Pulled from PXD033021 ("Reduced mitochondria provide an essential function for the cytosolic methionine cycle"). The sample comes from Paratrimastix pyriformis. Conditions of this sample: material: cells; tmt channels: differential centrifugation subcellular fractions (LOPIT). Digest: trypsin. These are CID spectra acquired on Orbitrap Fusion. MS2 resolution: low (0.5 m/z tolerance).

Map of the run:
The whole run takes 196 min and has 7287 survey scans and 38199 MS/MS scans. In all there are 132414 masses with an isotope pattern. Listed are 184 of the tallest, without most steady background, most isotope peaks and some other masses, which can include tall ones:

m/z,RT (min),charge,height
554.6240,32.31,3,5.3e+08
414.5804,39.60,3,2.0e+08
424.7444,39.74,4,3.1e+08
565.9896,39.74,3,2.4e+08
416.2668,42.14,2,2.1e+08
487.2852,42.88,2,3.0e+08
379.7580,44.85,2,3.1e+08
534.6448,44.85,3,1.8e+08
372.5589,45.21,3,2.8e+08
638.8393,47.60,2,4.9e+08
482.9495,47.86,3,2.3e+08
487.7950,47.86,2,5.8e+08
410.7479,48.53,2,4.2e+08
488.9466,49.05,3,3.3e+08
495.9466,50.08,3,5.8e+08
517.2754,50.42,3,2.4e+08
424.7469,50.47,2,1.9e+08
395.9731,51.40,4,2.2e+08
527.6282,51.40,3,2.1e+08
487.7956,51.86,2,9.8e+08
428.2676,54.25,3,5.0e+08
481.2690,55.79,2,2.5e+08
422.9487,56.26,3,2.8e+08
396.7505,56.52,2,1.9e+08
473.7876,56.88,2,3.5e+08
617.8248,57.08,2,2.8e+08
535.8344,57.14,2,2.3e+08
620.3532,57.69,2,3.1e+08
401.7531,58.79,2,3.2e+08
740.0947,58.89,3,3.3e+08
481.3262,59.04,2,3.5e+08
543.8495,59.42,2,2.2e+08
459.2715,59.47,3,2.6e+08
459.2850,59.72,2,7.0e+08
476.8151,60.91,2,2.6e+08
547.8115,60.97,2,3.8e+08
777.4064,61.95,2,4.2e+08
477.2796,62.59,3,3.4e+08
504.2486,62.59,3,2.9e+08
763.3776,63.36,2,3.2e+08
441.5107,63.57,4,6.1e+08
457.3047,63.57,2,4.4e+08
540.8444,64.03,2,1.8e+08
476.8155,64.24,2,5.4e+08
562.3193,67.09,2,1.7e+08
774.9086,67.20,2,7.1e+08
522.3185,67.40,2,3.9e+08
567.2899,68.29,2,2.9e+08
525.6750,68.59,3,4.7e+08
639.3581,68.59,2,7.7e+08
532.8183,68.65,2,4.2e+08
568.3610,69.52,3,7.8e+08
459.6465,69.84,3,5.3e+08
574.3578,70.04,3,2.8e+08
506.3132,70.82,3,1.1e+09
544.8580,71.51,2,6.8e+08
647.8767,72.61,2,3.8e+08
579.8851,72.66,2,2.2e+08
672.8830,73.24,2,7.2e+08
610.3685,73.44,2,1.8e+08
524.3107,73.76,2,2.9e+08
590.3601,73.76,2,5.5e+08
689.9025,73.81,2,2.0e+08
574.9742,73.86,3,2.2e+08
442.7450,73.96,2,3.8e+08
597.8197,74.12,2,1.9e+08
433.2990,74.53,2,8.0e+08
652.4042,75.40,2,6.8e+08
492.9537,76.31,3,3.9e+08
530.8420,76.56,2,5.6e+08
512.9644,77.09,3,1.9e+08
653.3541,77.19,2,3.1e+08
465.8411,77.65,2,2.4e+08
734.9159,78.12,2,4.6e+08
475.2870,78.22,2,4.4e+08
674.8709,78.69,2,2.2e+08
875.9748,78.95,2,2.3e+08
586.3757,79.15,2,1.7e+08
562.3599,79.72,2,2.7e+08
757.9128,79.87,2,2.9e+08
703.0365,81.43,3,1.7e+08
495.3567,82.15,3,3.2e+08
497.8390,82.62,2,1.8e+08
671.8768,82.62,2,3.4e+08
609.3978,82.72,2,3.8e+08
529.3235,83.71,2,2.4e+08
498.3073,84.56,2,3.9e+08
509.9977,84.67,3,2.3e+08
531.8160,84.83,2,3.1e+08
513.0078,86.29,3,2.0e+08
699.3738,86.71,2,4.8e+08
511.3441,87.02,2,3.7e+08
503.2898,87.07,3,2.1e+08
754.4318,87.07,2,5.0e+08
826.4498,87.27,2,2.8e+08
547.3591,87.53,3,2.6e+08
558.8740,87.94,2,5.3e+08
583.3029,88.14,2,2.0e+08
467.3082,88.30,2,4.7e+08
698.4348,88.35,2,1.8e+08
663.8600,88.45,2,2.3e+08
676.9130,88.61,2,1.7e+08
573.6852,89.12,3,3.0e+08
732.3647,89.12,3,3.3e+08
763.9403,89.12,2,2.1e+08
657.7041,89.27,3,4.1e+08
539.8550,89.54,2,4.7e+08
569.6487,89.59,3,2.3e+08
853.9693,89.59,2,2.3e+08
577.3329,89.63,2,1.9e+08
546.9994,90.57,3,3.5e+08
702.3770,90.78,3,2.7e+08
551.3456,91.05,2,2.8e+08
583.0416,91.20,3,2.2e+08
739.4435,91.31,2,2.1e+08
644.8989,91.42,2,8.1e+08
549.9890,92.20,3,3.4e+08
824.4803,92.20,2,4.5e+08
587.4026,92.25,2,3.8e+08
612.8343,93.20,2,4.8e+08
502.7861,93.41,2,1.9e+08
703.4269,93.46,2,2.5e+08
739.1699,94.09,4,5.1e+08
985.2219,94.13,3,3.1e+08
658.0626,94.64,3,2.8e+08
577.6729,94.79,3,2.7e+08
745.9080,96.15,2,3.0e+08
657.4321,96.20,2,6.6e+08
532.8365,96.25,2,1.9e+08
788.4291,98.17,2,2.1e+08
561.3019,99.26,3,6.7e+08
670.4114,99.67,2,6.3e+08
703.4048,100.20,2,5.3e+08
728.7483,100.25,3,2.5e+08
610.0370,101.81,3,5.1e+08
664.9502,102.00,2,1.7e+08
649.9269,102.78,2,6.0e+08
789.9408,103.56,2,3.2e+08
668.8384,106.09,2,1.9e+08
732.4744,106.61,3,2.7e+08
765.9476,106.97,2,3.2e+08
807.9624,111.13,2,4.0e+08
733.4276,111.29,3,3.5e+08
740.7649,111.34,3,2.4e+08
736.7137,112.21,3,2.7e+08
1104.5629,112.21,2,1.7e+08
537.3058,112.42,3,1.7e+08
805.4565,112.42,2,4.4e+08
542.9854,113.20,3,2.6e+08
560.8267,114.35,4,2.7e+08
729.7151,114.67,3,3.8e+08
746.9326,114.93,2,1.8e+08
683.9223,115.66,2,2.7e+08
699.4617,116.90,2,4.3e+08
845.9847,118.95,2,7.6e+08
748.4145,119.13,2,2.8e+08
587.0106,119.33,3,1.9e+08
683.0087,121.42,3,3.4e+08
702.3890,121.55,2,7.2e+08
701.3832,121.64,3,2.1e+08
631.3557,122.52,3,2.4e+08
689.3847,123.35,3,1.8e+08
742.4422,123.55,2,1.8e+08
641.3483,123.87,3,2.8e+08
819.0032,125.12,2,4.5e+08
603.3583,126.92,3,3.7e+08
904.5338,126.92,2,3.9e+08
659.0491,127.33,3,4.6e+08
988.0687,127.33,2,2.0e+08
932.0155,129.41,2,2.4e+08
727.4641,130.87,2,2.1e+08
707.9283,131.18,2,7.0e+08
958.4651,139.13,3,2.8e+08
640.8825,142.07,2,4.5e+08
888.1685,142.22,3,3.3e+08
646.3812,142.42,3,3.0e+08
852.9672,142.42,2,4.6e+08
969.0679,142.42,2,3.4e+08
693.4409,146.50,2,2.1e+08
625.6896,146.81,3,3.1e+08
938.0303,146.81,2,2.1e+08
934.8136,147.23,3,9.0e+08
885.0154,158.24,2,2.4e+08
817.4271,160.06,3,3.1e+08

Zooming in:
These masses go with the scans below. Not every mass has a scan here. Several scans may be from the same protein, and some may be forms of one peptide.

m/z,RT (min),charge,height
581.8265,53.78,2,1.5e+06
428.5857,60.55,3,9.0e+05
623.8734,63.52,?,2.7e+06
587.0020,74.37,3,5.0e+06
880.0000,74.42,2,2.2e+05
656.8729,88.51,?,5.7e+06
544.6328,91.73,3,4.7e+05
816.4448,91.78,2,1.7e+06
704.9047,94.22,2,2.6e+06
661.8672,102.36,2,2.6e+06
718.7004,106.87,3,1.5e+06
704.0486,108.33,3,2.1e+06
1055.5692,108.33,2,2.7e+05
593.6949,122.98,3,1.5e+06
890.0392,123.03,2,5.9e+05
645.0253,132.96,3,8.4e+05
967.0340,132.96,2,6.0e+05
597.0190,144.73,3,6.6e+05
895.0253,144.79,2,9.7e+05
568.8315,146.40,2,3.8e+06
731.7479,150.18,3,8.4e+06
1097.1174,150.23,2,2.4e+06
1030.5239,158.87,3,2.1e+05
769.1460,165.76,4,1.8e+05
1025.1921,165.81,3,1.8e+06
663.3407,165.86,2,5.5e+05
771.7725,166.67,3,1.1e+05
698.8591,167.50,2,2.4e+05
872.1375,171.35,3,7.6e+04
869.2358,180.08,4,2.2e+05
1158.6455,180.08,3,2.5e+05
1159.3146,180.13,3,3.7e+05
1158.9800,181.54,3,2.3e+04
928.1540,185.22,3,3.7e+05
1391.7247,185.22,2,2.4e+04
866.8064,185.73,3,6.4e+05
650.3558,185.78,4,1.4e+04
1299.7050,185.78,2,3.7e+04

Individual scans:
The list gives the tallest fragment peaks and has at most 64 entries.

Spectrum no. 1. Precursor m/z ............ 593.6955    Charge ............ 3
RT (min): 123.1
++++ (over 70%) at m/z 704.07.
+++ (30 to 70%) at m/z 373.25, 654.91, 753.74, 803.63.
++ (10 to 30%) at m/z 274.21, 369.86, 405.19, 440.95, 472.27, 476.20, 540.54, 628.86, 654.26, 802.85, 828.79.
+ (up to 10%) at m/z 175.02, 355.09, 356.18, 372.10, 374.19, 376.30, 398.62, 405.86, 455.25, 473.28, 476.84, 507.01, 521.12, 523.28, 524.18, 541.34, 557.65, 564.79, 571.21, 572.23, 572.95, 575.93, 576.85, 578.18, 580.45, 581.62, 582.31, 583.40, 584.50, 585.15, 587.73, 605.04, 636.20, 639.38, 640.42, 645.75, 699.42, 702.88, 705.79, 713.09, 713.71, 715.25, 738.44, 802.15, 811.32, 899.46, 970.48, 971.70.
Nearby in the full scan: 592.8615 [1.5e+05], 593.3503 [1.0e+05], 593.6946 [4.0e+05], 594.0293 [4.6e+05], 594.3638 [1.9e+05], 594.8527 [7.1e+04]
Likeliest peptide: [TMT6plex]-AAPAVVAAAEQVVVVR (confident, 99%)
Fragment annotation:
- 175.02: y1
- 274.21: y2
- 356.18: y3-17
- 369.86: b6^2
- 373.25: y3
- 374.19: y3 iso1
- 440.95: b8^2
- 455.25: y4-17
- 472.27: y4
- 473.28: y4 iso1
- 476.20: b9^2
- 639.38: b5
- 640.42: b5 iso1
- 654.26: b12^2
- 699.42: y6
- 704.07: b13^2
- 738.44: b6
- 753.74: b14^2
- 802.85: b15^2
- 899.46: y8
- 970.48: y9

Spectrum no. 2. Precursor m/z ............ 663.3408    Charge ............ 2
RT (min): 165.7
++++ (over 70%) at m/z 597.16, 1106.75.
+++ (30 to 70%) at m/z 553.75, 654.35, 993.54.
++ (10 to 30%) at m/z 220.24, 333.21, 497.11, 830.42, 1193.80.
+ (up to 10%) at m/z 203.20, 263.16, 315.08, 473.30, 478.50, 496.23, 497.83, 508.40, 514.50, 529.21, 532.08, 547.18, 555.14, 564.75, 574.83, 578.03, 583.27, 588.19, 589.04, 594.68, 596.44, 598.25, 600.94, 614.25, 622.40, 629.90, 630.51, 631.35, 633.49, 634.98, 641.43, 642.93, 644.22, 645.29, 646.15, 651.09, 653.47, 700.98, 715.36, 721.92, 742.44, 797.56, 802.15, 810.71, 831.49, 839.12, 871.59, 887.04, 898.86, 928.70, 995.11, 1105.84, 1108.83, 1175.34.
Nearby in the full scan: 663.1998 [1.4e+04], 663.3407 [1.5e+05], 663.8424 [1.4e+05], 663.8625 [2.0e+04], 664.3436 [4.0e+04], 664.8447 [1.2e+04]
Likeliest peptide: [TMT6plex]-LWDWYLSN (confident, 99%)
Fragment annotation:
- 203.20: y2-17
- 220.24: y2
- 333.21: y3
- 496.23: y4
- 654.35: prec-18^2
- 830.42: b4
- 831.49: b4 iso1
- 993.54: b5
- 1106.75: b6
- 1193.80: b7

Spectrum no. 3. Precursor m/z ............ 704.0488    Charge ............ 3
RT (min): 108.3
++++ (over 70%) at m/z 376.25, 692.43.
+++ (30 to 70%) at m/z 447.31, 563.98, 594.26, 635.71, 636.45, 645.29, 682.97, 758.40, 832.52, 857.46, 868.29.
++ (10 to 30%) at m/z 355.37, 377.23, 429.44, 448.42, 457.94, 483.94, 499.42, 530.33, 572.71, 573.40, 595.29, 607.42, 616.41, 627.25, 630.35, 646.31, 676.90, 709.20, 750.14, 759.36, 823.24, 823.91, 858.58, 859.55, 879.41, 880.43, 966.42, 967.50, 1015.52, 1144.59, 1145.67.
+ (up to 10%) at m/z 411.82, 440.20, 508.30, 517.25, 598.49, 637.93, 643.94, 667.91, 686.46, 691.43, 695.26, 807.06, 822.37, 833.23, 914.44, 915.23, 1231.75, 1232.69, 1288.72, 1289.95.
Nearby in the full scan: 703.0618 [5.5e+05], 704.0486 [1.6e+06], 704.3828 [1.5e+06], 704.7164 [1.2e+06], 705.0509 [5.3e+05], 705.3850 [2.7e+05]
Likeliest peptide: [TMT6plex]-VGMLQVGTESGLDM[Oxidation]AK[TMT6plex] (confident, 99%)
Fragment annotation:
- 355.37: y4^2
- 376.25: y1
- 377.23: y1 iso1
- 411.82: y5^2
- 440.20: y6^2
- 447.31: y2
- 448.42: y2 iso1
- 483.94: y7^2
- 499.42: b8-18^2
- 508.30: b8^2
- 517.25: b3
- 563.98: b9-18^2
- 572.71: b9^2
- 594.26: y3
- 595.29: y3 iso1
- 607.42: b10-18^2
- 616.41: b10^2
- 627.25: y10^2
- 630.35: b4
- 635.71: b11-18^2
- 645.29: b11^2
- 667.91: y11-18^2
- 676.90: y11^2
- 691.43: y4-18
- 692.43: b12-18^2
- 709.20: y4
- 758.40: b5
- 822.37: y5
- 832.52: b14^2
- 857.46: b6
- 868.29: b15^2
- 879.41: y6
- 880.43: y6 iso1
- 914.44: b7
- 966.42: y7
- 967.50: y7 iso1
- 1015.52: b8
- 1144.59: b9
- 1231.75: b10
- 1288.72: b11

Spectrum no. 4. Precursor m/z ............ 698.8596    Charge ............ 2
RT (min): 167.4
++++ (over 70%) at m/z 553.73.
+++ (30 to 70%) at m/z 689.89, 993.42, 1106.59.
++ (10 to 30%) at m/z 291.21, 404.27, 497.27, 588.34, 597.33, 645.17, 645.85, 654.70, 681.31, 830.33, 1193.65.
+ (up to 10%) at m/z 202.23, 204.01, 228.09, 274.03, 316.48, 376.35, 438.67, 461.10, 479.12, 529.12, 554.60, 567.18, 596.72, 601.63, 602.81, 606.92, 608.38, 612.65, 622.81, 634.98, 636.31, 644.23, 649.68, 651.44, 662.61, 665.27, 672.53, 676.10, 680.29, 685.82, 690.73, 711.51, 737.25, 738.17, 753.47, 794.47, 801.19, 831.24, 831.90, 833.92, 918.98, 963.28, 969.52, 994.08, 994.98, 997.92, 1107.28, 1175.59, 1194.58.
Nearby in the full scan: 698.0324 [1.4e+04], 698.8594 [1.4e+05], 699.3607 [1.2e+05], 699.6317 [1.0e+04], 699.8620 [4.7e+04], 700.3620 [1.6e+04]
Against scan 2, this peptide measures about 71.04 Da heavier. Shared peaks include that scan's b4, b5, b6 and b7. Shifted by that mass: that scan's y2 to 291.21 (y3 here), y3 to 404.27 (y4 here), y4 to 567.18 (y5 here).
Likeliest peptide: [TMT6plex]-LWDWYLSNA (confident, 99%)
Fragment annotation:
- 204.01: y2
- 274.03: y3-17
- 291.21: y3
- 404.27: y4
- 567.18: y5
- 644.23: b3
- 689.89: prec-18^2
- 830.33: b4
- 831.24: b4 iso1
- 993.42: b5
- 1106.59: b6
- 1175.59: b7-18
- 1193.65: b7
- 1194.58: b7 iso1

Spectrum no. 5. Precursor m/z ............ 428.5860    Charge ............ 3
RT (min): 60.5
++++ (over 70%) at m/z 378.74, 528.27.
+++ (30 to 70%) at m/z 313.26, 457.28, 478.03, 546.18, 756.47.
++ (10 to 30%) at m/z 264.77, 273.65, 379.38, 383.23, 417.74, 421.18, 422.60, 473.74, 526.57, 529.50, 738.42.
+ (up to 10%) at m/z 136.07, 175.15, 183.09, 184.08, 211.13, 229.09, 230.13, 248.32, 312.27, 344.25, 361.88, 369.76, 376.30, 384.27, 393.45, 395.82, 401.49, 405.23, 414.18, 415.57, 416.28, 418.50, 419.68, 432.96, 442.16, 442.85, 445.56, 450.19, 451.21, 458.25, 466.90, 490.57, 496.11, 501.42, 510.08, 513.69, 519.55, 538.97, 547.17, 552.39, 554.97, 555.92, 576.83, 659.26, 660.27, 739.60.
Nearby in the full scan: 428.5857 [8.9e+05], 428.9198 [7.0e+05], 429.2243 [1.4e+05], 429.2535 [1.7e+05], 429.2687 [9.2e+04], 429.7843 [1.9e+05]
Likeliest peptide: [TMT6plex]-NLAPLYAHR (confident, 99%)
Fragment annotation:
- 136.07: immonium Y
- 175.15: y1
- 264.77: b3^2 or y4-18^2
- 273.65: y4^2
- 312.27: y2
- 313.26: b4^2
- 344.25: b1
- 369.76: b5^2
- 378.74: y6^2
- 383.23: y3
- 384.27: y3 iso1
- 414.18: y7^2
- 422.60: prec-18^3
- 457.28: b2
- 458.25: b2 iso1
- 478.03: b7-18^2
- 528.27: b3
- 546.18: y4
- 547.17: y4 iso1
- 659.26: y5
- 660.27: y5 iso1
- 738.42: b5
- 739.60: b5 iso1
- 756.47: y6

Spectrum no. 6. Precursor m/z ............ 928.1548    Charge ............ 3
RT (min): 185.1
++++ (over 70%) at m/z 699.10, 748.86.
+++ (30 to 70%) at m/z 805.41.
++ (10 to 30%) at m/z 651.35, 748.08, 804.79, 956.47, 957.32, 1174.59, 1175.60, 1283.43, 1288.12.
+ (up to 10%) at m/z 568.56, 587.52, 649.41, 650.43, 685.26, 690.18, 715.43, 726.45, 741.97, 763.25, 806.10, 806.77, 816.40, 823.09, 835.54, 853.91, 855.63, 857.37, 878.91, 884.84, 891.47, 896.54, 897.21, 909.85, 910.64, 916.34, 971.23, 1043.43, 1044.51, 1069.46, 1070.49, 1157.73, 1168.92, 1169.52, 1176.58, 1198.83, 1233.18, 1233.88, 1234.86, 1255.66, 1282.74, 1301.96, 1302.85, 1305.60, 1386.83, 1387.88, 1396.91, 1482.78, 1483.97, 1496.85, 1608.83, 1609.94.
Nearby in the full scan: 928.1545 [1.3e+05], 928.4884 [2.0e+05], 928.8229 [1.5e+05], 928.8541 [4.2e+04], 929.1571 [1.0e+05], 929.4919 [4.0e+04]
Likeliest peptide: [TMT6plex]-YTVGLQYENVVLPLEC[Carbamidomethyl]EDIVSL (probable, 90%)
Fragment annotation:
- 699.10: b10^2
- 748.86: b11^2
- 805.41: b12^2
- 835.54: y7
- 891.47: b6
- 1174.59: y10
- 1175.60: y10 iso1
- 1233.18: b19^2
- 1282.74: b20^2
- 1386.83: y12
- 1396.91: b10
- 1608.83: b12

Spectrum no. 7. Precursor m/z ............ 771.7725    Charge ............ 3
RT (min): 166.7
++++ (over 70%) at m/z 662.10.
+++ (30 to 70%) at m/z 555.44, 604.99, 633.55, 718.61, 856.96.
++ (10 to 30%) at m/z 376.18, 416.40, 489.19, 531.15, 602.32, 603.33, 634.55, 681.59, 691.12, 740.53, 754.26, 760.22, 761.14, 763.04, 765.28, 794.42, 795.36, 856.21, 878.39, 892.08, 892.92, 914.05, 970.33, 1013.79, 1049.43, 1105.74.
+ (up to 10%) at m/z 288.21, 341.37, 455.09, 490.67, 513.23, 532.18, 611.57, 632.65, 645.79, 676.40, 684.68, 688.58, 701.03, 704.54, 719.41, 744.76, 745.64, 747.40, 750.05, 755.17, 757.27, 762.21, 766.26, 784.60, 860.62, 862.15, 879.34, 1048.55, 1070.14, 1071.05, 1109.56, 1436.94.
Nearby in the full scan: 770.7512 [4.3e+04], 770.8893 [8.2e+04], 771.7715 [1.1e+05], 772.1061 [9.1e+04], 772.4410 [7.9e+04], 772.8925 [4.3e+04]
Likeliest peptide: [TMT6plex]-GLPLAIDAEVGGLLYADGALR (confident, 99%)
Fragment annotation:
- 288.21: y2
- 416.40: y4
- 513.23: y5-18
- 531.15: y5
- 532.18: y5 iso1
- 555.44: b9^2
- 602.32: y6
- 603.33: y6 iso1
- 604.99: b10^2
- 633.55: b11^2
- 662.10: b12^2
- 681.59: b5
- 718.61: b13^2
- 747.40: y7-18
- 760.22: y15^2
- 765.28: y7
- 766.26: y7 iso1
- 794.42: b6
- 856.96: b15^2
- 878.39: y8
- 879.34: y8 iso1
- 892.08: b16^2
- 1013.79: b19^2 or y20^2
- 1048.55: y10
- 1070.14: b20^2
- 1105.74: y11
- 1109.56: b9

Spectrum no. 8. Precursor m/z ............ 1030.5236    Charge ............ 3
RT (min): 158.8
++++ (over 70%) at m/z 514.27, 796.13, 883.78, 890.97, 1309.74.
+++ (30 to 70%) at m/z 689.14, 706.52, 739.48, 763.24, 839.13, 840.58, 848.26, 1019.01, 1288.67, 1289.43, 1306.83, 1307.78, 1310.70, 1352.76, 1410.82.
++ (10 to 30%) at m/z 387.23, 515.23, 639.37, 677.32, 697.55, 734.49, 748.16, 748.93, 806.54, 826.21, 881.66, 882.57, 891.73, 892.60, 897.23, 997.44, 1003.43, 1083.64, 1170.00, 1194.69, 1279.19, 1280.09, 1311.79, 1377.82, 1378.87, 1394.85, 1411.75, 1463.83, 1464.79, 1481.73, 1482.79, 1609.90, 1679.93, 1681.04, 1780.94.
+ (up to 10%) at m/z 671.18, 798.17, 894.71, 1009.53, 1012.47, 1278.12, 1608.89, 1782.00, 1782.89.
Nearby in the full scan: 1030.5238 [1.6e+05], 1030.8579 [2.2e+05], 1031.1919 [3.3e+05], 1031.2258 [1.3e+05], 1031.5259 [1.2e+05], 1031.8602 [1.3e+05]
Likeliest peptide: [TMT6plex]-GGGMM[Oxidation]FPSLATVTLATPETTFGYPEIR (possible, 50%); [TMT6plex]-GGGM[Oxidation]MFPSLATVTLATPETTFGYPEIR (possible, 45%)
The site of the modification is ambiguous.
Fragment annotation, taking the likeliest candidate:
- 514.27: y4
- 515.23: y4 iso1
- 677.32: y5
- 734.49: y6
- 739.48: b13-18^2
- 796.13: b14-18^2
- 798.17: y14^2
- 840.58: b15^2
- 848.26: y15^2
- 881.66: y7
- 890.97: b16^2
- 1083.64: y9
- 1194.69: b10
- 1280.09: y23^2 or b23-18^2
- 1288.67: b23^2
- 1309.74: y11
- 1310.70: y11 iso1
- 1394.85: b12
- 1410.82: y12
- 1411.75: y12 iso1
- 1463.83: y13-18
- 1464.79: y13-17
- 1481.73: y13
- 1482.79: y13 iso1
- 1608.89: b14
- 1609.90: b14 iso1
- 1679.93: b15
- 1681.04: b15 iso1
- 1780.94: b16
- 1782.00: b16 iso1

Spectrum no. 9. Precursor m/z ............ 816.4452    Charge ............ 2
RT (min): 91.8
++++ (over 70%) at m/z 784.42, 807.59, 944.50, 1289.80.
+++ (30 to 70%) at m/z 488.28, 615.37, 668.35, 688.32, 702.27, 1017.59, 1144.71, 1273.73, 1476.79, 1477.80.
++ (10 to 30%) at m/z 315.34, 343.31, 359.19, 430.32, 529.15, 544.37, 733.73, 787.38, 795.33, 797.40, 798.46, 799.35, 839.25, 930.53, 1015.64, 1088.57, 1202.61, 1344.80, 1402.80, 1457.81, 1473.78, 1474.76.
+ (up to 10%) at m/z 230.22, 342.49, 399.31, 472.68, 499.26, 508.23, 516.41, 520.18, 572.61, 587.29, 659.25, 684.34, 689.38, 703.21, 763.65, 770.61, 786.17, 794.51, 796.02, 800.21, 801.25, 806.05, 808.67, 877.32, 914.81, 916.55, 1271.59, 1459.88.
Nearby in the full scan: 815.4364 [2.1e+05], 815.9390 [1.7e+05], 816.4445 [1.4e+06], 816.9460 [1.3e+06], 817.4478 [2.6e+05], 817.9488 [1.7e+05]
Likeliest peptide: [TMT6plex]-LSNASIEAEEALR (confident, 99%)
Fragment annotation:
- 315.34: a1
- 343.31: b1
- 359.19: y3
- 430.32: b2
- 488.28: y4
- 516.41: a3
- 544.37: b3
- 615.37: b4
- 684.34: b5-18
- 688.32: y6
- 689.38: y6 iso1
- 702.27: b5
- 703.21: b5 iso1
- 807.59: prec-18^2
- 916.55: a7
- 930.53: y8
- 944.50: b7
- 1015.64: b8
- 1017.59: y9
- 1088.57: y10
- 1144.71: b9
- 1202.61: y11
- 1271.59: y12-18
- 1273.73: b10
- 1289.80: y12
- 1344.80: b11
- 1457.81: b12

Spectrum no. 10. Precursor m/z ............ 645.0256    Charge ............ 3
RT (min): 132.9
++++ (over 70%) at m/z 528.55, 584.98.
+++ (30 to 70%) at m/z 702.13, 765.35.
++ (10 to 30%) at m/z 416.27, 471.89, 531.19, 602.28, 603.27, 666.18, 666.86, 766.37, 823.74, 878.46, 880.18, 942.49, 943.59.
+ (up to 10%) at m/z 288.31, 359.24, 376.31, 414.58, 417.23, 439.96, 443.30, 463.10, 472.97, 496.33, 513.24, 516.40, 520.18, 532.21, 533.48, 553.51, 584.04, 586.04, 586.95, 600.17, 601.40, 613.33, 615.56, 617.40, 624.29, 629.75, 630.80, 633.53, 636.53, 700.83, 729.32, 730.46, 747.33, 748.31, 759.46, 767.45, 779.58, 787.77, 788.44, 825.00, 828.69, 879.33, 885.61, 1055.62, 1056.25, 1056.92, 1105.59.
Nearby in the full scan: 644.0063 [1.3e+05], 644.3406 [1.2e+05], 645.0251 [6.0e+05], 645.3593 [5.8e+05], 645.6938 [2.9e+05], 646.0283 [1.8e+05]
Against scan 7, this peptide measures about 380.24 Da lighter. Recurring here: scan 7's y2, y4, y5, y6, y7, y8 and y11. Moved by the same mass, divided by the ion's charge: scan 7's b9 to 729.32 (b5 here), b12^2 to 471.89 (b8^2 here), b13^2 to 528.55 (b9^2 here), b15^2 to 666.86 (b11^2 here), b16^2 to 702.13 (b12^2 here).
Likeliest peptide: [TMT6plex]-AIDAEVGGLLYADGALR (confident, 99%)
Fragment annotation:
- 288.31: y2
- 359.24: y3
- 416.27: y4
- 417.23: y4 iso1
- 439.96: y8^2
- 471.89: b8^2
- 496.33: y9^2
- 513.24: y5-18
- 528.55: b9^2
- 531.19: y5
- 532.21: y5 iso1
- 553.51: y11^2
- 584.98: b10^2
- 602.28: y6
- 603.27: y6 iso1
- 666.86: b11^2
- 702.13: b12^2
- 729.32: b5
- 730.46: b5 iso1
- 747.33: y7-18
- 759.46: b13^2
- 765.35: y7
- 766.37: y7 iso1
- 823.74: b15^2
- 878.46: y8
- 879.33: y8 iso1
- 880.18: b16^2
- 885.61: b7
- 942.49: b8
- 943.59: b8 iso1
- 1055.62: b9
- 1105.59: y11

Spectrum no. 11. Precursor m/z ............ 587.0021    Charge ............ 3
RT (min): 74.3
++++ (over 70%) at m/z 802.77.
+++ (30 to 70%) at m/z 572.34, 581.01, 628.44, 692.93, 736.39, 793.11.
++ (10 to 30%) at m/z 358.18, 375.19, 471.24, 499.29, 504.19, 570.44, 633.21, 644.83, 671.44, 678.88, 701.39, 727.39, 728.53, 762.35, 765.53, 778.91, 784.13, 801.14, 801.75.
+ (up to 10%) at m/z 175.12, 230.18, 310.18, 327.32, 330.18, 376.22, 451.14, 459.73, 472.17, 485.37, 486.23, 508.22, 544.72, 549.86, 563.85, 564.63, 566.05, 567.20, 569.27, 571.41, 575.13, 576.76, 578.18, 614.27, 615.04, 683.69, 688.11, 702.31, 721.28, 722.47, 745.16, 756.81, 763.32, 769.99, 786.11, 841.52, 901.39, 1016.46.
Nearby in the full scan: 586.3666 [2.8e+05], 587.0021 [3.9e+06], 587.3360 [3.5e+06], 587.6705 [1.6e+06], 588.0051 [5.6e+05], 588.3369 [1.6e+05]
Likeliest peptide: [TMT6plex]-QLVTGLREEESLR (confident, 99%)
Fragment annotation:
- 175.12: y1
- 330.18: a1
- 358.18: b1
- 375.19: y3
- 376.22: y3 iso1
- 459.73: y7^2
- 471.24: b2
- 472.17: b2 iso1
- 486.23: y4-18
- 499.29: b7^2
- 504.19: y4
- 544.72: y9^2
- 563.85: b8^2
- 570.44: b3
- 571.41: b3 iso1
- 581.01: prec-18^3
- 628.44: b9^2
- 633.21: y5
- 644.83: y11^2
- 671.44: b4
- 692.93: b10^2
- 701.39: y12^2
- 727.39: b11-18^2
- 736.39: b11^2
- 762.35: y6
- 763.32: y6 iso1
- 784.13: b12-18^2
- 793.11: b12^2
- 841.52: b6
- 901.39: y7-17

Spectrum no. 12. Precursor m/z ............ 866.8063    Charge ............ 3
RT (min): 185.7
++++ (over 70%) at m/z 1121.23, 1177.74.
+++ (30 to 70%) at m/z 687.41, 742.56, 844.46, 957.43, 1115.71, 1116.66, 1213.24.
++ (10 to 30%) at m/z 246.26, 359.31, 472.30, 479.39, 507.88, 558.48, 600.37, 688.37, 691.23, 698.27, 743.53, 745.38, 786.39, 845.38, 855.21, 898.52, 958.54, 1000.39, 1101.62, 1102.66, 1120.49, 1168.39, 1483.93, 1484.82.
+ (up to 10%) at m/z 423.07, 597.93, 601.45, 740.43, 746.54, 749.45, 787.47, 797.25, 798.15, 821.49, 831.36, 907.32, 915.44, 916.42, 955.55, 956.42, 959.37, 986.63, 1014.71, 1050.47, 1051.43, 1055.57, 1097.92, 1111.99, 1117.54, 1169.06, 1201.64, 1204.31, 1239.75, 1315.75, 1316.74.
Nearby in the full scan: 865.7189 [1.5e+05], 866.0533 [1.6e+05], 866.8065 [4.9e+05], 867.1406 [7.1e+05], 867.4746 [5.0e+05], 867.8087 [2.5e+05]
Likeliest peptide: [TMT6plex]-GLVDMVLGTPADVDAEVSQLLAR (confident, 99%)
Fragment annotation:
- 246.26: y2
- 359.31: y3
- 472.30: y4
- 479.39: b7^2
- 507.88: b8^2
- 558.48: b9^2
- 600.37: y5
- 601.45: y5 iso1
- 687.41: y6
- 688.37: y6 iso1
- 740.43: b13-18^2
- 742.56: y14^2
- 745.38: b5
- 746.54: b5 iso1
- 749.45: b13^2
- 786.39: y7
- 787.47: y7 iso1
- 798.15: b14-18^2
- 821.49: y16^2
- 844.46: b6
- 845.38: b6 iso1
- 915.44: y8
- 916.42: y8 iso1
- 956.42: b17^2
- 957.43: b7
- 958.54: b7 iso1
- 986.63: y9
- 1000.39: b18^2
- 1014.71: b8
- 1050.47: y20^2
- 1101.62: y10
- 1102.66: y10 iso1
- 1115.71: b9
- 1116.66: b9 iso1
- 1120.49: b20^2
- 1168.39: b21-18^2
- 1315.75: y12
- 1316.74: y12 iso1

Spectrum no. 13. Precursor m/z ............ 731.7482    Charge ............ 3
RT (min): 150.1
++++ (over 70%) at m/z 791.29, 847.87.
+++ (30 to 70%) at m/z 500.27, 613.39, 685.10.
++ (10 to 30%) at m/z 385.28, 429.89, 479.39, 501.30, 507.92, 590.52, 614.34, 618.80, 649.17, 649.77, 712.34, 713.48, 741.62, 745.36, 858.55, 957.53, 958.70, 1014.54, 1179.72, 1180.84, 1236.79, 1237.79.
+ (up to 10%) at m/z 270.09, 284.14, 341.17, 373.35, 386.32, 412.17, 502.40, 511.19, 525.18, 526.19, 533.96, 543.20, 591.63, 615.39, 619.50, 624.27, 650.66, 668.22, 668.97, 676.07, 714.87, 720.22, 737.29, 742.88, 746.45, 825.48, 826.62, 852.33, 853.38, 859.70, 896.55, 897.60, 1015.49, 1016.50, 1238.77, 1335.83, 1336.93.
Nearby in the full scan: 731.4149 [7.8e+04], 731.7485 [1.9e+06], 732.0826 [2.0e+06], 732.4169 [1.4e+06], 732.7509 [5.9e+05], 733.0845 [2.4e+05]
Likeliest peptide: [TMT6plex]-GGGAAAMLVGPDAALVIDPLR (confident, 99%)
Fragment annotation:
- 270.09: y2-18
- 373.35: b7^2 or a3
- 385.28: y3
- 386.32: y3 iso1
- 429.89: b8^2
- 479.39: b9^2
- 500.27: y4
- 501.30: y4 iso1
- 507.92: b10^2
- 543.20: b5
- 590.52: y11^2
- 613.39: y5
- 618.80: y12^2
- 649.77: b13^2
- 685.10: b14^2
- 712.34: y6
- 713.48: y6 iso1
- 741.62: b15^2
- 745.36: b7
- 746.45: b7 iso1
- 791.29: b16^2
- 825.48: y7
- 826.62: y7 iso1
- 847.87: b17^2
- 858.55: b8
- 859.70: b8 iso1
- 896.55: y8
- 897.60: y8 iso1
- 957.53: b9
- 958.70: b9 iso1
- 1014.54: b10
- 1015.49: b10 iso1
- 1179.72: y11
- 1236.79: y12
- 1335.83: y13
- 1336.93: y13 iso1

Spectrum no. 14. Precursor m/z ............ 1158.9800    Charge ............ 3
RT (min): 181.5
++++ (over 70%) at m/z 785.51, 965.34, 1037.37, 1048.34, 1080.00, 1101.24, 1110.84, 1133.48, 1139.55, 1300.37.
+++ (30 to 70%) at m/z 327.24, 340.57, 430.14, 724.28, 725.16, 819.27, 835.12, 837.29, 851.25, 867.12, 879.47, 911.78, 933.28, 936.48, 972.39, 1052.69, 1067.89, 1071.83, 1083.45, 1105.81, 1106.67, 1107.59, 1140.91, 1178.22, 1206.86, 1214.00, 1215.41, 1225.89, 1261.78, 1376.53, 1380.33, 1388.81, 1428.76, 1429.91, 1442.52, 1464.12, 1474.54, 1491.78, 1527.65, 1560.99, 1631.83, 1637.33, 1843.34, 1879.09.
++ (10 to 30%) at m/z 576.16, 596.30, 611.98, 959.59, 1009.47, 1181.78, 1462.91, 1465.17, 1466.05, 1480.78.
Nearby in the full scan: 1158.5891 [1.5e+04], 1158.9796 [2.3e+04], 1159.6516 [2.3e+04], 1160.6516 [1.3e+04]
Likeliest peptide: [TMT6plex]-SAAPAAPAVPITNGLPLAIDAEVGGLLYADGALR with an M+1 precursor (possible, 60%); none of these (possible, 40%)
Fragment annotation:
- 965.34: b9
- 1048.34: y10
- 1206.86: y24^2
- 1214.00: b24^2
- 1388.81: y28^2
- 1560.99: b15

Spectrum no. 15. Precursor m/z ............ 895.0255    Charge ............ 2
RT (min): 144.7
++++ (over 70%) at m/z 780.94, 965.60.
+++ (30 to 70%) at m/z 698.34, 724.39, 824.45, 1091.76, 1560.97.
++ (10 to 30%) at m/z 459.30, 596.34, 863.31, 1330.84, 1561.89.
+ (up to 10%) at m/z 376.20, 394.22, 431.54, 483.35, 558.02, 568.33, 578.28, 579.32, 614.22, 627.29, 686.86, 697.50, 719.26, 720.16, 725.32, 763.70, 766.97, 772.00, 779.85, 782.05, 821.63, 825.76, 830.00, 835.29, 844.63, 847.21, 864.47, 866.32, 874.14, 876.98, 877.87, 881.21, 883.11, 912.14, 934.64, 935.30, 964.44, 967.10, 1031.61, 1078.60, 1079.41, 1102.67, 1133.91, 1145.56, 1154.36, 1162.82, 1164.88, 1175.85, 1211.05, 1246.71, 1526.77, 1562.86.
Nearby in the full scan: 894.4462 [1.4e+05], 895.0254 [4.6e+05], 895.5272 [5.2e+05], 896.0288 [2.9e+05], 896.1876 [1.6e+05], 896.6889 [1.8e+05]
Likeliest peptide: [TMT6plex]-SAAPAAPAVPITNGLPL (probable, 90%)
Fragment annotation:
- 459.30: b3
- 596.34: y6-18
- 614.22: y6
- 627.29: b5
- 698.34: b6
- 824.45: y8
- 965.60: b9
- 1091.76: y11
- 1162.82: y12
- 1175.85: b11
- 1330.84: y14
- 1560.97: b15
- 1561.89: b15 iso1

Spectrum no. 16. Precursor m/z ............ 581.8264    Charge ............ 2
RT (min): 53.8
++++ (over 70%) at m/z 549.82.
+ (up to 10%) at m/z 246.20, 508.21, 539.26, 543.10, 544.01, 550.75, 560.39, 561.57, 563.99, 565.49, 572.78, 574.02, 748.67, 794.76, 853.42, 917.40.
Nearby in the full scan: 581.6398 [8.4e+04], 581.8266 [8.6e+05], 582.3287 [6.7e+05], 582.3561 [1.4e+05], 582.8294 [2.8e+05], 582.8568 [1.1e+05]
Likeliest peptide: [TMT6plex]-LM[Oxidation]AQVEAR (probable, 90%)
Fragment annotation:
- 246.20: y2
- 572.78: prec-18^2
- 917.40: b6

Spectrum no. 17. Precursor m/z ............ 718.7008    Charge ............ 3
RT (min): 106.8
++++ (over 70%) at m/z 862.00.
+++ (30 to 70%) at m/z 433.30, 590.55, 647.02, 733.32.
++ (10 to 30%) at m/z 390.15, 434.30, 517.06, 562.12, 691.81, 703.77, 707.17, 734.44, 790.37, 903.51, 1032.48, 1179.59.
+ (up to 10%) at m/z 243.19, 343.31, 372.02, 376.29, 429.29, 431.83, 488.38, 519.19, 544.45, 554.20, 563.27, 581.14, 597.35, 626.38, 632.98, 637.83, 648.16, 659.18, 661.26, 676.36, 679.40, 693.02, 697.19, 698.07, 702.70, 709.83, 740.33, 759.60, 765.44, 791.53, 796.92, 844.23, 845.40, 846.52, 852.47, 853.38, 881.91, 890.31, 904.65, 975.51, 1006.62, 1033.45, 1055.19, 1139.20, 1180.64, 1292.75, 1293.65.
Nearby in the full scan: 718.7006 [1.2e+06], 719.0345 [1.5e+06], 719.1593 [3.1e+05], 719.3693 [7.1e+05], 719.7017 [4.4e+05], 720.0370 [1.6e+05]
Likeliest peptide: [TMT6plex]-ISC[Carbamidomethyl]AELEM[Oxidation]LEGNEGK[TMT6plex] (confident, 99%)
Fragment annotation:
- 343.31: b1
- 376.29: y1
- 431.83: y6^2
- 433.30: y2
- 434.30: y2 iso1
- 488.38: y7^2
- 517.06: b7^2
- 562.12: y8^2
- 590.55: b8^2
- 626.38: y9^2
- 637.83: b9-18^2
- 647.02: b9^2
- 661.26: b4
- 676.36: y4
- 733.32: y5
- 734.44: y5 iso1
- 790.37: b5
- 791.53: b5 iso1
- 796.92: b12^2
- 845.40: y6-17
- 846.52: y6-17 iso1
- 852.47: b13-18^2
- 903.51: b6
- 904.65: b6 iso1
- 975.51: y7
- 1032.48: b7
- 1033.45: b7 iso1
- 1179.59: b8
- 1180.64: b8 iso1
- 1292.75: b9
- 1293.65: b9 iso1

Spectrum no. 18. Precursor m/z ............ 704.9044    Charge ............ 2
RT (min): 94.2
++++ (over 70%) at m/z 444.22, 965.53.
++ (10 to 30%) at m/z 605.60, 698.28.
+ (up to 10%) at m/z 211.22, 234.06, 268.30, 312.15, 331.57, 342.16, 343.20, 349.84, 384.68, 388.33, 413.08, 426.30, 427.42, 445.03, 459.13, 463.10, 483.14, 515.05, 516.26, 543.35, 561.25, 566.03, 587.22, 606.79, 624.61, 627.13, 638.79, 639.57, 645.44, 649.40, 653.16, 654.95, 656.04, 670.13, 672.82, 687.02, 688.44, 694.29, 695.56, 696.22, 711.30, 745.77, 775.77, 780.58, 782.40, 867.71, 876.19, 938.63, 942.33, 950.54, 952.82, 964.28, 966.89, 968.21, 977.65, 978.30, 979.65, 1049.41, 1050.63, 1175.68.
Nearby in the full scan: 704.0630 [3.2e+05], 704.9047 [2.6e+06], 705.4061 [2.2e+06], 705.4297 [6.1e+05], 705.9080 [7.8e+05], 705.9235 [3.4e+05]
Compared with scan 15, this peptide measures about 380.24 Da lighter. Recurring here: that scan's b3, b6, b9 and b11. Moved by the same mass: scan 15's y6 to 234.06 (y2 here), y8 to 444.22 (y4 here), y11 to 711.30 (y7 here), y12 to 782.40 (y8 here), y14 to 950.54 (y10 here).
Likeliest peptide: [TMT6plex]-SAAPAAPAVPITN (confident, 99%)
Fragment annotation:
- 234.06: y2
- 388.33: b2
- 444.22: y4
- 445.03: y4 iso1
- 459.13: b3
- 694.29: y7-17
- 698.28: b6
- 711.30: y7
- 782.40: y8
- 950.54: y10
- 965.53: b9
- 1175.68: b11

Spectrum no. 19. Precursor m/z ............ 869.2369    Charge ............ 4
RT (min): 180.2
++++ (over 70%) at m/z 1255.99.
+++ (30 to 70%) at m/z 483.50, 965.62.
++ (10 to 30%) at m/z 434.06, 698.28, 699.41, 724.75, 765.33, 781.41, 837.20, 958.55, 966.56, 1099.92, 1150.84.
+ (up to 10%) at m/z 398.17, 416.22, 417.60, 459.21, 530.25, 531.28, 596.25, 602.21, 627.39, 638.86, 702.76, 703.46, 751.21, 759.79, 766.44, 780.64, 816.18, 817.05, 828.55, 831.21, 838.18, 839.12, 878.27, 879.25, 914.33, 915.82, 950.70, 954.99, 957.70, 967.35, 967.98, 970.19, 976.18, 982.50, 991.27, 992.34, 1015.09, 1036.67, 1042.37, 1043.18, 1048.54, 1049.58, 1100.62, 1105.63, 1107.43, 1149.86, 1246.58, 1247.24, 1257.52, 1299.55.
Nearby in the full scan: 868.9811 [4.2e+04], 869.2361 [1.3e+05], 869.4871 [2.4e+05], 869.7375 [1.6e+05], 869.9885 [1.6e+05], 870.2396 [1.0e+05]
Compared with scan 7, the neutral mass is about 1160.62 Da heavier. Shared peaks include scan 7's y4, y5, y6, y7, y8, y10 and y11.
Likeliest peptide: [TMT6plex]-SAAPAAPAVPITNGLPLAIDAEVGGLLYADGALR (confident, 99%)
Fragment annotation:
- 416.22: y4
- 459.21: b3
- 483.50: b9^2
- 531.28: y5
- 602.21: y6
- 627.39: b5
- 698.28: b6
- 699.41: b6 iso1
- 765.33: y7
- 766.44: y7 iso1
- 878.27: y8
- 957.70: y19^2
- 965.62: b9
- 966.56: b9 iso1
- 1048.54: y10
- 1099.92: y22^2
- 1105.63: y11

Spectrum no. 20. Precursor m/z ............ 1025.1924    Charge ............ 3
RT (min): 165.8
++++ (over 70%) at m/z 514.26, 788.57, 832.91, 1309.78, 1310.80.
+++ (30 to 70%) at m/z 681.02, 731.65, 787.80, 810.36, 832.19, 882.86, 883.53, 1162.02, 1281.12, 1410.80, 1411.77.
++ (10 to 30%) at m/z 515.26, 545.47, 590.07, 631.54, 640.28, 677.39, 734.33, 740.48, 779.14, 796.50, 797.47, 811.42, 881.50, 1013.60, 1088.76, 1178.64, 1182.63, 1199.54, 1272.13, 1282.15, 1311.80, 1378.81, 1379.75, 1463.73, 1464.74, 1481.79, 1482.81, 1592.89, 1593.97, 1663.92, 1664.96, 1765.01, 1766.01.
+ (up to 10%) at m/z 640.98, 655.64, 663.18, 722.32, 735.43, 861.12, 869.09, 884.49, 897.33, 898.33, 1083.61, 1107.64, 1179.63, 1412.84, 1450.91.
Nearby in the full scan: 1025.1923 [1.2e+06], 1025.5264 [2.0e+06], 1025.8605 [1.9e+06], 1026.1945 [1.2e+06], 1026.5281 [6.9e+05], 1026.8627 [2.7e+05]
Likeliest peptide: [TMT6plex]-GGGMMFPSLATVTLATPETTFGYPEIR (confident, 99%)
Fragment annotation:
- 514.26: y4
- 515.26: y4 iso1
- 590.07: b10^2
- 655.64: y11^2
- 663.18: b5
- 677.39: y5
- 731.65: b13-18^2
- 734.33: y6
- 735.43: y6 iso1
- 740.48: b13^2
- 810.36: b6
- 811.42: b6 iso1
- 832.91: b15^2
- 881.50: y7
- 882.86: b16^2
- 1083.61: y9
- 1107.64: b9
- 1178.64: b10
- 1179.63: b10 iso1
- 1199.54: b22^2
- 1281.12: b23^2
- 1309.78: y11
- 1310.80: y11 iso1
- 1378.81: b12
- 1379.75: b12 iso1
- 1410.80: y12
- 1411.77: y12 iso1
- 1463.73: y13-18
- 1464.74: y13-18 iso1
- 1481.79: y13
- 1482.81: y13 iso1
- 1592.89: b14
- 1593.97: b14 iso1
- 1663.92: b15
- 1664.96: b15 iso1
- 1765.01: b16
- 1766.01: b16 iso1

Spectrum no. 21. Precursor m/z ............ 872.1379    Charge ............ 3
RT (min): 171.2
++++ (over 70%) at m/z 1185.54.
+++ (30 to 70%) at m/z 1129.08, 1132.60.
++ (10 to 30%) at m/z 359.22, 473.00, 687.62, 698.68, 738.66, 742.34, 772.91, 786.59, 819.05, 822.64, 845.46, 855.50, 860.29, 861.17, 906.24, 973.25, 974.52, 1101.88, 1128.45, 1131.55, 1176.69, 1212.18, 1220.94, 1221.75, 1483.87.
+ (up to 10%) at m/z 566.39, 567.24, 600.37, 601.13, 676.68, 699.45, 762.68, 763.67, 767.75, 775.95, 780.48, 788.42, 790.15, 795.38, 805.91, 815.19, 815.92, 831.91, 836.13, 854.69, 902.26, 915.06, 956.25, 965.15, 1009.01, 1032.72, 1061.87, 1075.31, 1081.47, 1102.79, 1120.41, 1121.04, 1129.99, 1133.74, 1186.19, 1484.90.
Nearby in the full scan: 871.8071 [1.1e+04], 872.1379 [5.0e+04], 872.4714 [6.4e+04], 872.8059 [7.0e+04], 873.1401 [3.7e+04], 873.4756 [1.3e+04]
Relative to scan 12, the neutral mass is about 15.99 Da heavier. The peaks in common include that scan's y3, y5, y6, y7 and y14^2. Shifted by that mass: scan 12's b9 to 1131.55.
Likeliest peptide: [TMT6plex]-GLVDM[Oxidation]VLGTPADVDAEVSQLLAR (probable, 90%)
Fragment annotation:
- 359.22: y3
- 600.37: y5
- 601.13: y11^2
- 687.62: y6
- 742.34: y14^2
- 786.59: y7
- 805.91: b14-18^2
- 815.19: b14^2
- 906.24: b16-18^2
- 915.06: b16^2
- 1129.08: b20^2
- 1131.55: b9
- 1185.54: b21^2
- 1220.94: b22^2
- 1483.87: y14
- 1484.90: y14 iso1

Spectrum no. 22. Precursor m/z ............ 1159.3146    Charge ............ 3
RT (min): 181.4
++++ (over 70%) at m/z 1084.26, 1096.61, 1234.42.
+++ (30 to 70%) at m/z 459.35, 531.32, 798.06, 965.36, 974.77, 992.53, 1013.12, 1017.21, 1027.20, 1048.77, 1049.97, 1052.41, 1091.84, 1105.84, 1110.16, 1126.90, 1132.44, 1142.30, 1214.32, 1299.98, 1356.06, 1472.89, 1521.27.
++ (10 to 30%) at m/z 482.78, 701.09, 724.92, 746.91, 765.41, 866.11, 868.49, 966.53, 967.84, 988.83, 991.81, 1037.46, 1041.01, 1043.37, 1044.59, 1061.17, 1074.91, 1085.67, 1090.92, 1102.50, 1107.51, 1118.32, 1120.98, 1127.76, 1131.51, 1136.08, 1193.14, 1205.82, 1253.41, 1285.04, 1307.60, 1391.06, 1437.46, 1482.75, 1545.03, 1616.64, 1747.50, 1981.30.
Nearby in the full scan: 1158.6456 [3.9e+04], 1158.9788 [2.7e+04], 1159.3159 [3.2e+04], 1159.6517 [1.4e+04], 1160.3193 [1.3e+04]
Likeliest peptide: [TMT6plex]-SAAPAAPAVPITN[Deamidated]GLPLAIDAEVGGLLYADGALR with an M+1 precursor (possible, 55%); none of these (possible, 45%)
Fragment annotation:
- 459.35: b3
- 531.32: y5
- 724.92: b14^2
- 765.41: y7
- 965.36: b9
- 966.53: b9 iso1
- 991.81: y9
- 1027.20: b20-18^2
- 1048.77: y10
- 1105.84: y11
- 1136.08: b22^2
- 1214.32: b24^2
- 1356.06: b27^2
- 1437.46: b28^2
- 1472.89: b29^2
- 1521.27: b30-18^2

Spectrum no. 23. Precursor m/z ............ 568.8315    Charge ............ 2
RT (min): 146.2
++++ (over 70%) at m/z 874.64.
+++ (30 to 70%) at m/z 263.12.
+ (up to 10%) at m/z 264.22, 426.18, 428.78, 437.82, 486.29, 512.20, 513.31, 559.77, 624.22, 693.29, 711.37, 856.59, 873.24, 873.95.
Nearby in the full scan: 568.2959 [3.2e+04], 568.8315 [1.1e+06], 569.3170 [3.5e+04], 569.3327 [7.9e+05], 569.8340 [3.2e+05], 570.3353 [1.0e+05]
Likeliest peptide: [TMT6plex]-VALPTYPF (probable, 85%); none of these (unlikely, 15%)
Fragment annotation:
- 263.12: y2
- 426.18: y3
- 513.31: b3
- 559.77: prec-18^2
- 624.22: y5
- 711.37: b5
- 874.64: b6

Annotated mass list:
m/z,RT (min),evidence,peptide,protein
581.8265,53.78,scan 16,[TMT6plex]-LM[Oxidation]AQVEAR,Narbonolide/10-deoxymethynolide synthase PikA1 (A0ABQ8U9J5)
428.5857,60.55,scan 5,[TMT6plex]-NLAPLYAHR,Narbonolide/10-deoxymethynolide synthase PikA1 (A0ABQ8U9J5)
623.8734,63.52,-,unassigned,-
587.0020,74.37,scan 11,[TMT6plex]-QLVTGLREEESLR,Narbonolide/10-deoxymethynolide synthase PikA1 (A0ABQ8U9J5)
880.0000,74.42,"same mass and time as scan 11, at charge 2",[TMT6plex]-QLVTGLREEESLR,Narbonolide/10-deoxymethynolide synthase PikA1 (A0ABQ8U9J5)
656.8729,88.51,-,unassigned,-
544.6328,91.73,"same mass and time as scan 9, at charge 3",[TMT6plex]-LSNASIEAEEALR,Narbonolide/10-deoxymethynolide synthase PikA1 (A0ABQ8U9J5)
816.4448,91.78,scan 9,[TMT6plex]-LSNASIEAEEALR,Narbonolide/10-deoxymethynolide synthase PikA1 (A0ABQ8U9J5)
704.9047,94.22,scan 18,[TMT6plex]-SAAPAAPAVPITN,Narbonolide/10-deoxymethynolide synthase PikA1 (A0ABQ8U9J5)
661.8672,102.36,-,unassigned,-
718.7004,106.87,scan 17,[TMT6plex]-ISC[Carbamidomethyl]AELEM[Oxidation]LEGNEGK[TMT6plex],Narbonolide/10-deoxymethynolide synthase PikA1 (A0ABQ8U9J5)
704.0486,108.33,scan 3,[TMT6plex]-VGMLQVGTESGLDM[Oxidation]AK[TMT6plex],Narbonolide/10-deoxymethynolide synthase PikA1 (A0ABQ8U9J5)
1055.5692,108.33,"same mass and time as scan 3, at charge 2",[TMT6plex]-VGMLQVGTESGLDM[Oxidation]AK[TMT6plex],Narbonolide/10-deoxymethynolide synthase PikA1 (A0ABQ8U9J5)
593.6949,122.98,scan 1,[TMT6plex]-AAPAVVAAAEQVVVVR,Narbonolide/10-deoxymethynolide synthase PikA1 (A0ABQ8U9J5)
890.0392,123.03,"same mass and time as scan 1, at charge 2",[TMT6plex]-AAPAVVAAAEQVVVVR,Narbonolide/10-deoxymethynolide synthase PikA1 (A0ABQ8U9J5)
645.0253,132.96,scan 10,[TMT6plex]-AIDAEVGGLLYADGALR,Narbonolide/10-deoxymethynolide synthase PikA1 (A0ABQ8U9J5)
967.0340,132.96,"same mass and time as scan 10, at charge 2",[TMT6plex]-AIDAEVGGLLYADGALR,Narbonolide/10-deoxymethynolide synthase PikA1 (A0ABQ8U9J5)
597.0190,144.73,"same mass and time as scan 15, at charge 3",[TMT6plex]-SAAPAAPAVPITNGLPL,Narbonolide/10-deoxymethynolide synthase PikA1 (A0ABQ8U9J5)
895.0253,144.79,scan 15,[TMT6plex]-SAAPAAPAVPITNGLPL,Narbonolide/10-deoxymethynolide synthase PikA1 (A0ABQ8U9J5)
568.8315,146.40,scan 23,[TMT6plex]-VALPTYPF,Narbonolide/10-deoxymethynolide synthase PikA1 (A0ABQ8U9J5)
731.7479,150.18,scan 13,[TMT6plex]-GGGAAAMLVGPDAALVIDPLR,Narbonolide/10-deoxymethynolide synthase PikA1 (A0ABQ8U9J5)
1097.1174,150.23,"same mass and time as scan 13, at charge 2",[TMT6plex]-GGGAAAMLVGPDAALVIDPLR,Narbonolide/10-deoxymethynolide synthase PikA1 (A0ABQ8U9J5)
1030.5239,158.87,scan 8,[TMT6plex]-GGGMM[Oxidation]FPSLATVTLATPETTFGYPEIR (site uncertain),Narbonolide/10-deoxymethynolide synthase PikA1 (A0ABQ8U9J5)
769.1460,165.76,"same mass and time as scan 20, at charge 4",[TMT6plex]-GGGMMFPSLATVTLATPETTFGYPEIR,Narbonolide/10-deoxymethynolide synthase PikA1 (A0ABQ8U9J5)
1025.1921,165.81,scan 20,[TMT6plex]-GGGMMFPSLATVTLATPETTFGYPEIR,Narbonolide/10-deoxymethynolide synthase PikA1 (A0ABQ8U9J5)
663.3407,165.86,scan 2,[TMT6plex]-LWDWYLSN,Narbonolide/10-deoxymethynolide synthase PikA1 (A0ABQ8U9J5)
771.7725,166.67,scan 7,[TMT6plex]-GLPLAIDAEVGGLLYADGALR,Narbonolide/10-deoxymethynolide synthase PikA1 (A0ABQ8U9J5)
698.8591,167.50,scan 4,[TMT6plex]-LWDWYLSNA,Narbonolide/10-deoxymethynolide synthase PikA1 (A0ABQ8U9J5)
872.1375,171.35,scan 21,[TMT6plex]-GLVDM[Oxidation]VLGTPADVDAEVSQLLAR,Narbonolide/10-deoxymethynolide synthase PikA1 (A0ABQ8U9J5)
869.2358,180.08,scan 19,[TMT6plex]-SAAPAAPAVPITNGLPLAIDAEVGGLLYADGALR,Narbonolide/10-deoxymethynolide synthase PikA1 (A0ABQ8U9J5)
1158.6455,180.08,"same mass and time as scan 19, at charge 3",[TMT6plex]-SAAPAAPAVPITNGLPLAIDAEVGGLLYADGALR,Narbonolide/10-deoxymethynolide synthase PikA1 (A0ABQ8U9J5)
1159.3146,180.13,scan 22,[TMT6plex]-SAAPAAPAVPITN[Deamidated]GLPLAIDAEVGGLLYADGALR with an M+1 precursor (uncertain),"Narbonolide/10-deoxymethynolide synthase PikA1 (A0ABQ8U9J5), if the peptide is right"
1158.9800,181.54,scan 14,[TMT6plex]-SAAPAAPAVPITNGLPLAIDAEVGGLLYADGALR with an M+1 precursor (uncertain),"Narbonolide/10-deoxymethynolide synthase PikA1 (A0ABQ8U9J5), if the peptide is right"
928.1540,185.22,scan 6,[TMT6plex]-YTVGLQYENVVLPLEC[Carbamidomethyl]EDIVSL,Narbonolide/10-deoxymethynolide synthase PikA1 (A0ABQ8U9J5)
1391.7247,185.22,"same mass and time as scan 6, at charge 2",[TMT6plex]-YTVGLQYENVVLPLEC[Carbamidomethyl]EDIVSL,Narbonolide/10-deoxymethynolide synthase PikA1 (A0ABQ8U9J5)
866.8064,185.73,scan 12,[TMT6plex]-GLVDMVLGTPADVDAEVSQLLAR,Narbonolide/10-deoxymethynolide synthase PikA1 (A0ABQ8U9J5)
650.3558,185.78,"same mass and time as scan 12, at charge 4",[TMT6plex]-GLVDMVLGTPADVDAEVSQLLAR,Narbonolide/10-deoxymethynolide synthase PikA1 (A0ABQ8U9J5)
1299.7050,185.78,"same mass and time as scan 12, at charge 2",[TMT6plex]-GLVDMVLGTPADVDAEVSQLLAR,Narbonolide/10-deoxymethynolide synthase PikA1 (A0ABQ8U9J5)

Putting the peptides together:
- Scans 1, 2, 3, 4, 5, 6, 7, 8, 9, 10, 11, 12, 13, 15, 16, 17, 18, 19, 20, 21 and 23: 19 peptides of Narbonolide/10-deoxymethynolide synthase PikA1 (PAPYR_8948, A0ABQ8U9J5). These scans cover residues 5873-5880, 6077-6085, 6090-6097, 6118-6167, 6263-6289, 6329-6351, 6432-6444, 6555-6572, 6718-6754, 6773-6788 and 6858-6878 of its 17079 residues. Scans 14 and 22 may belong here too.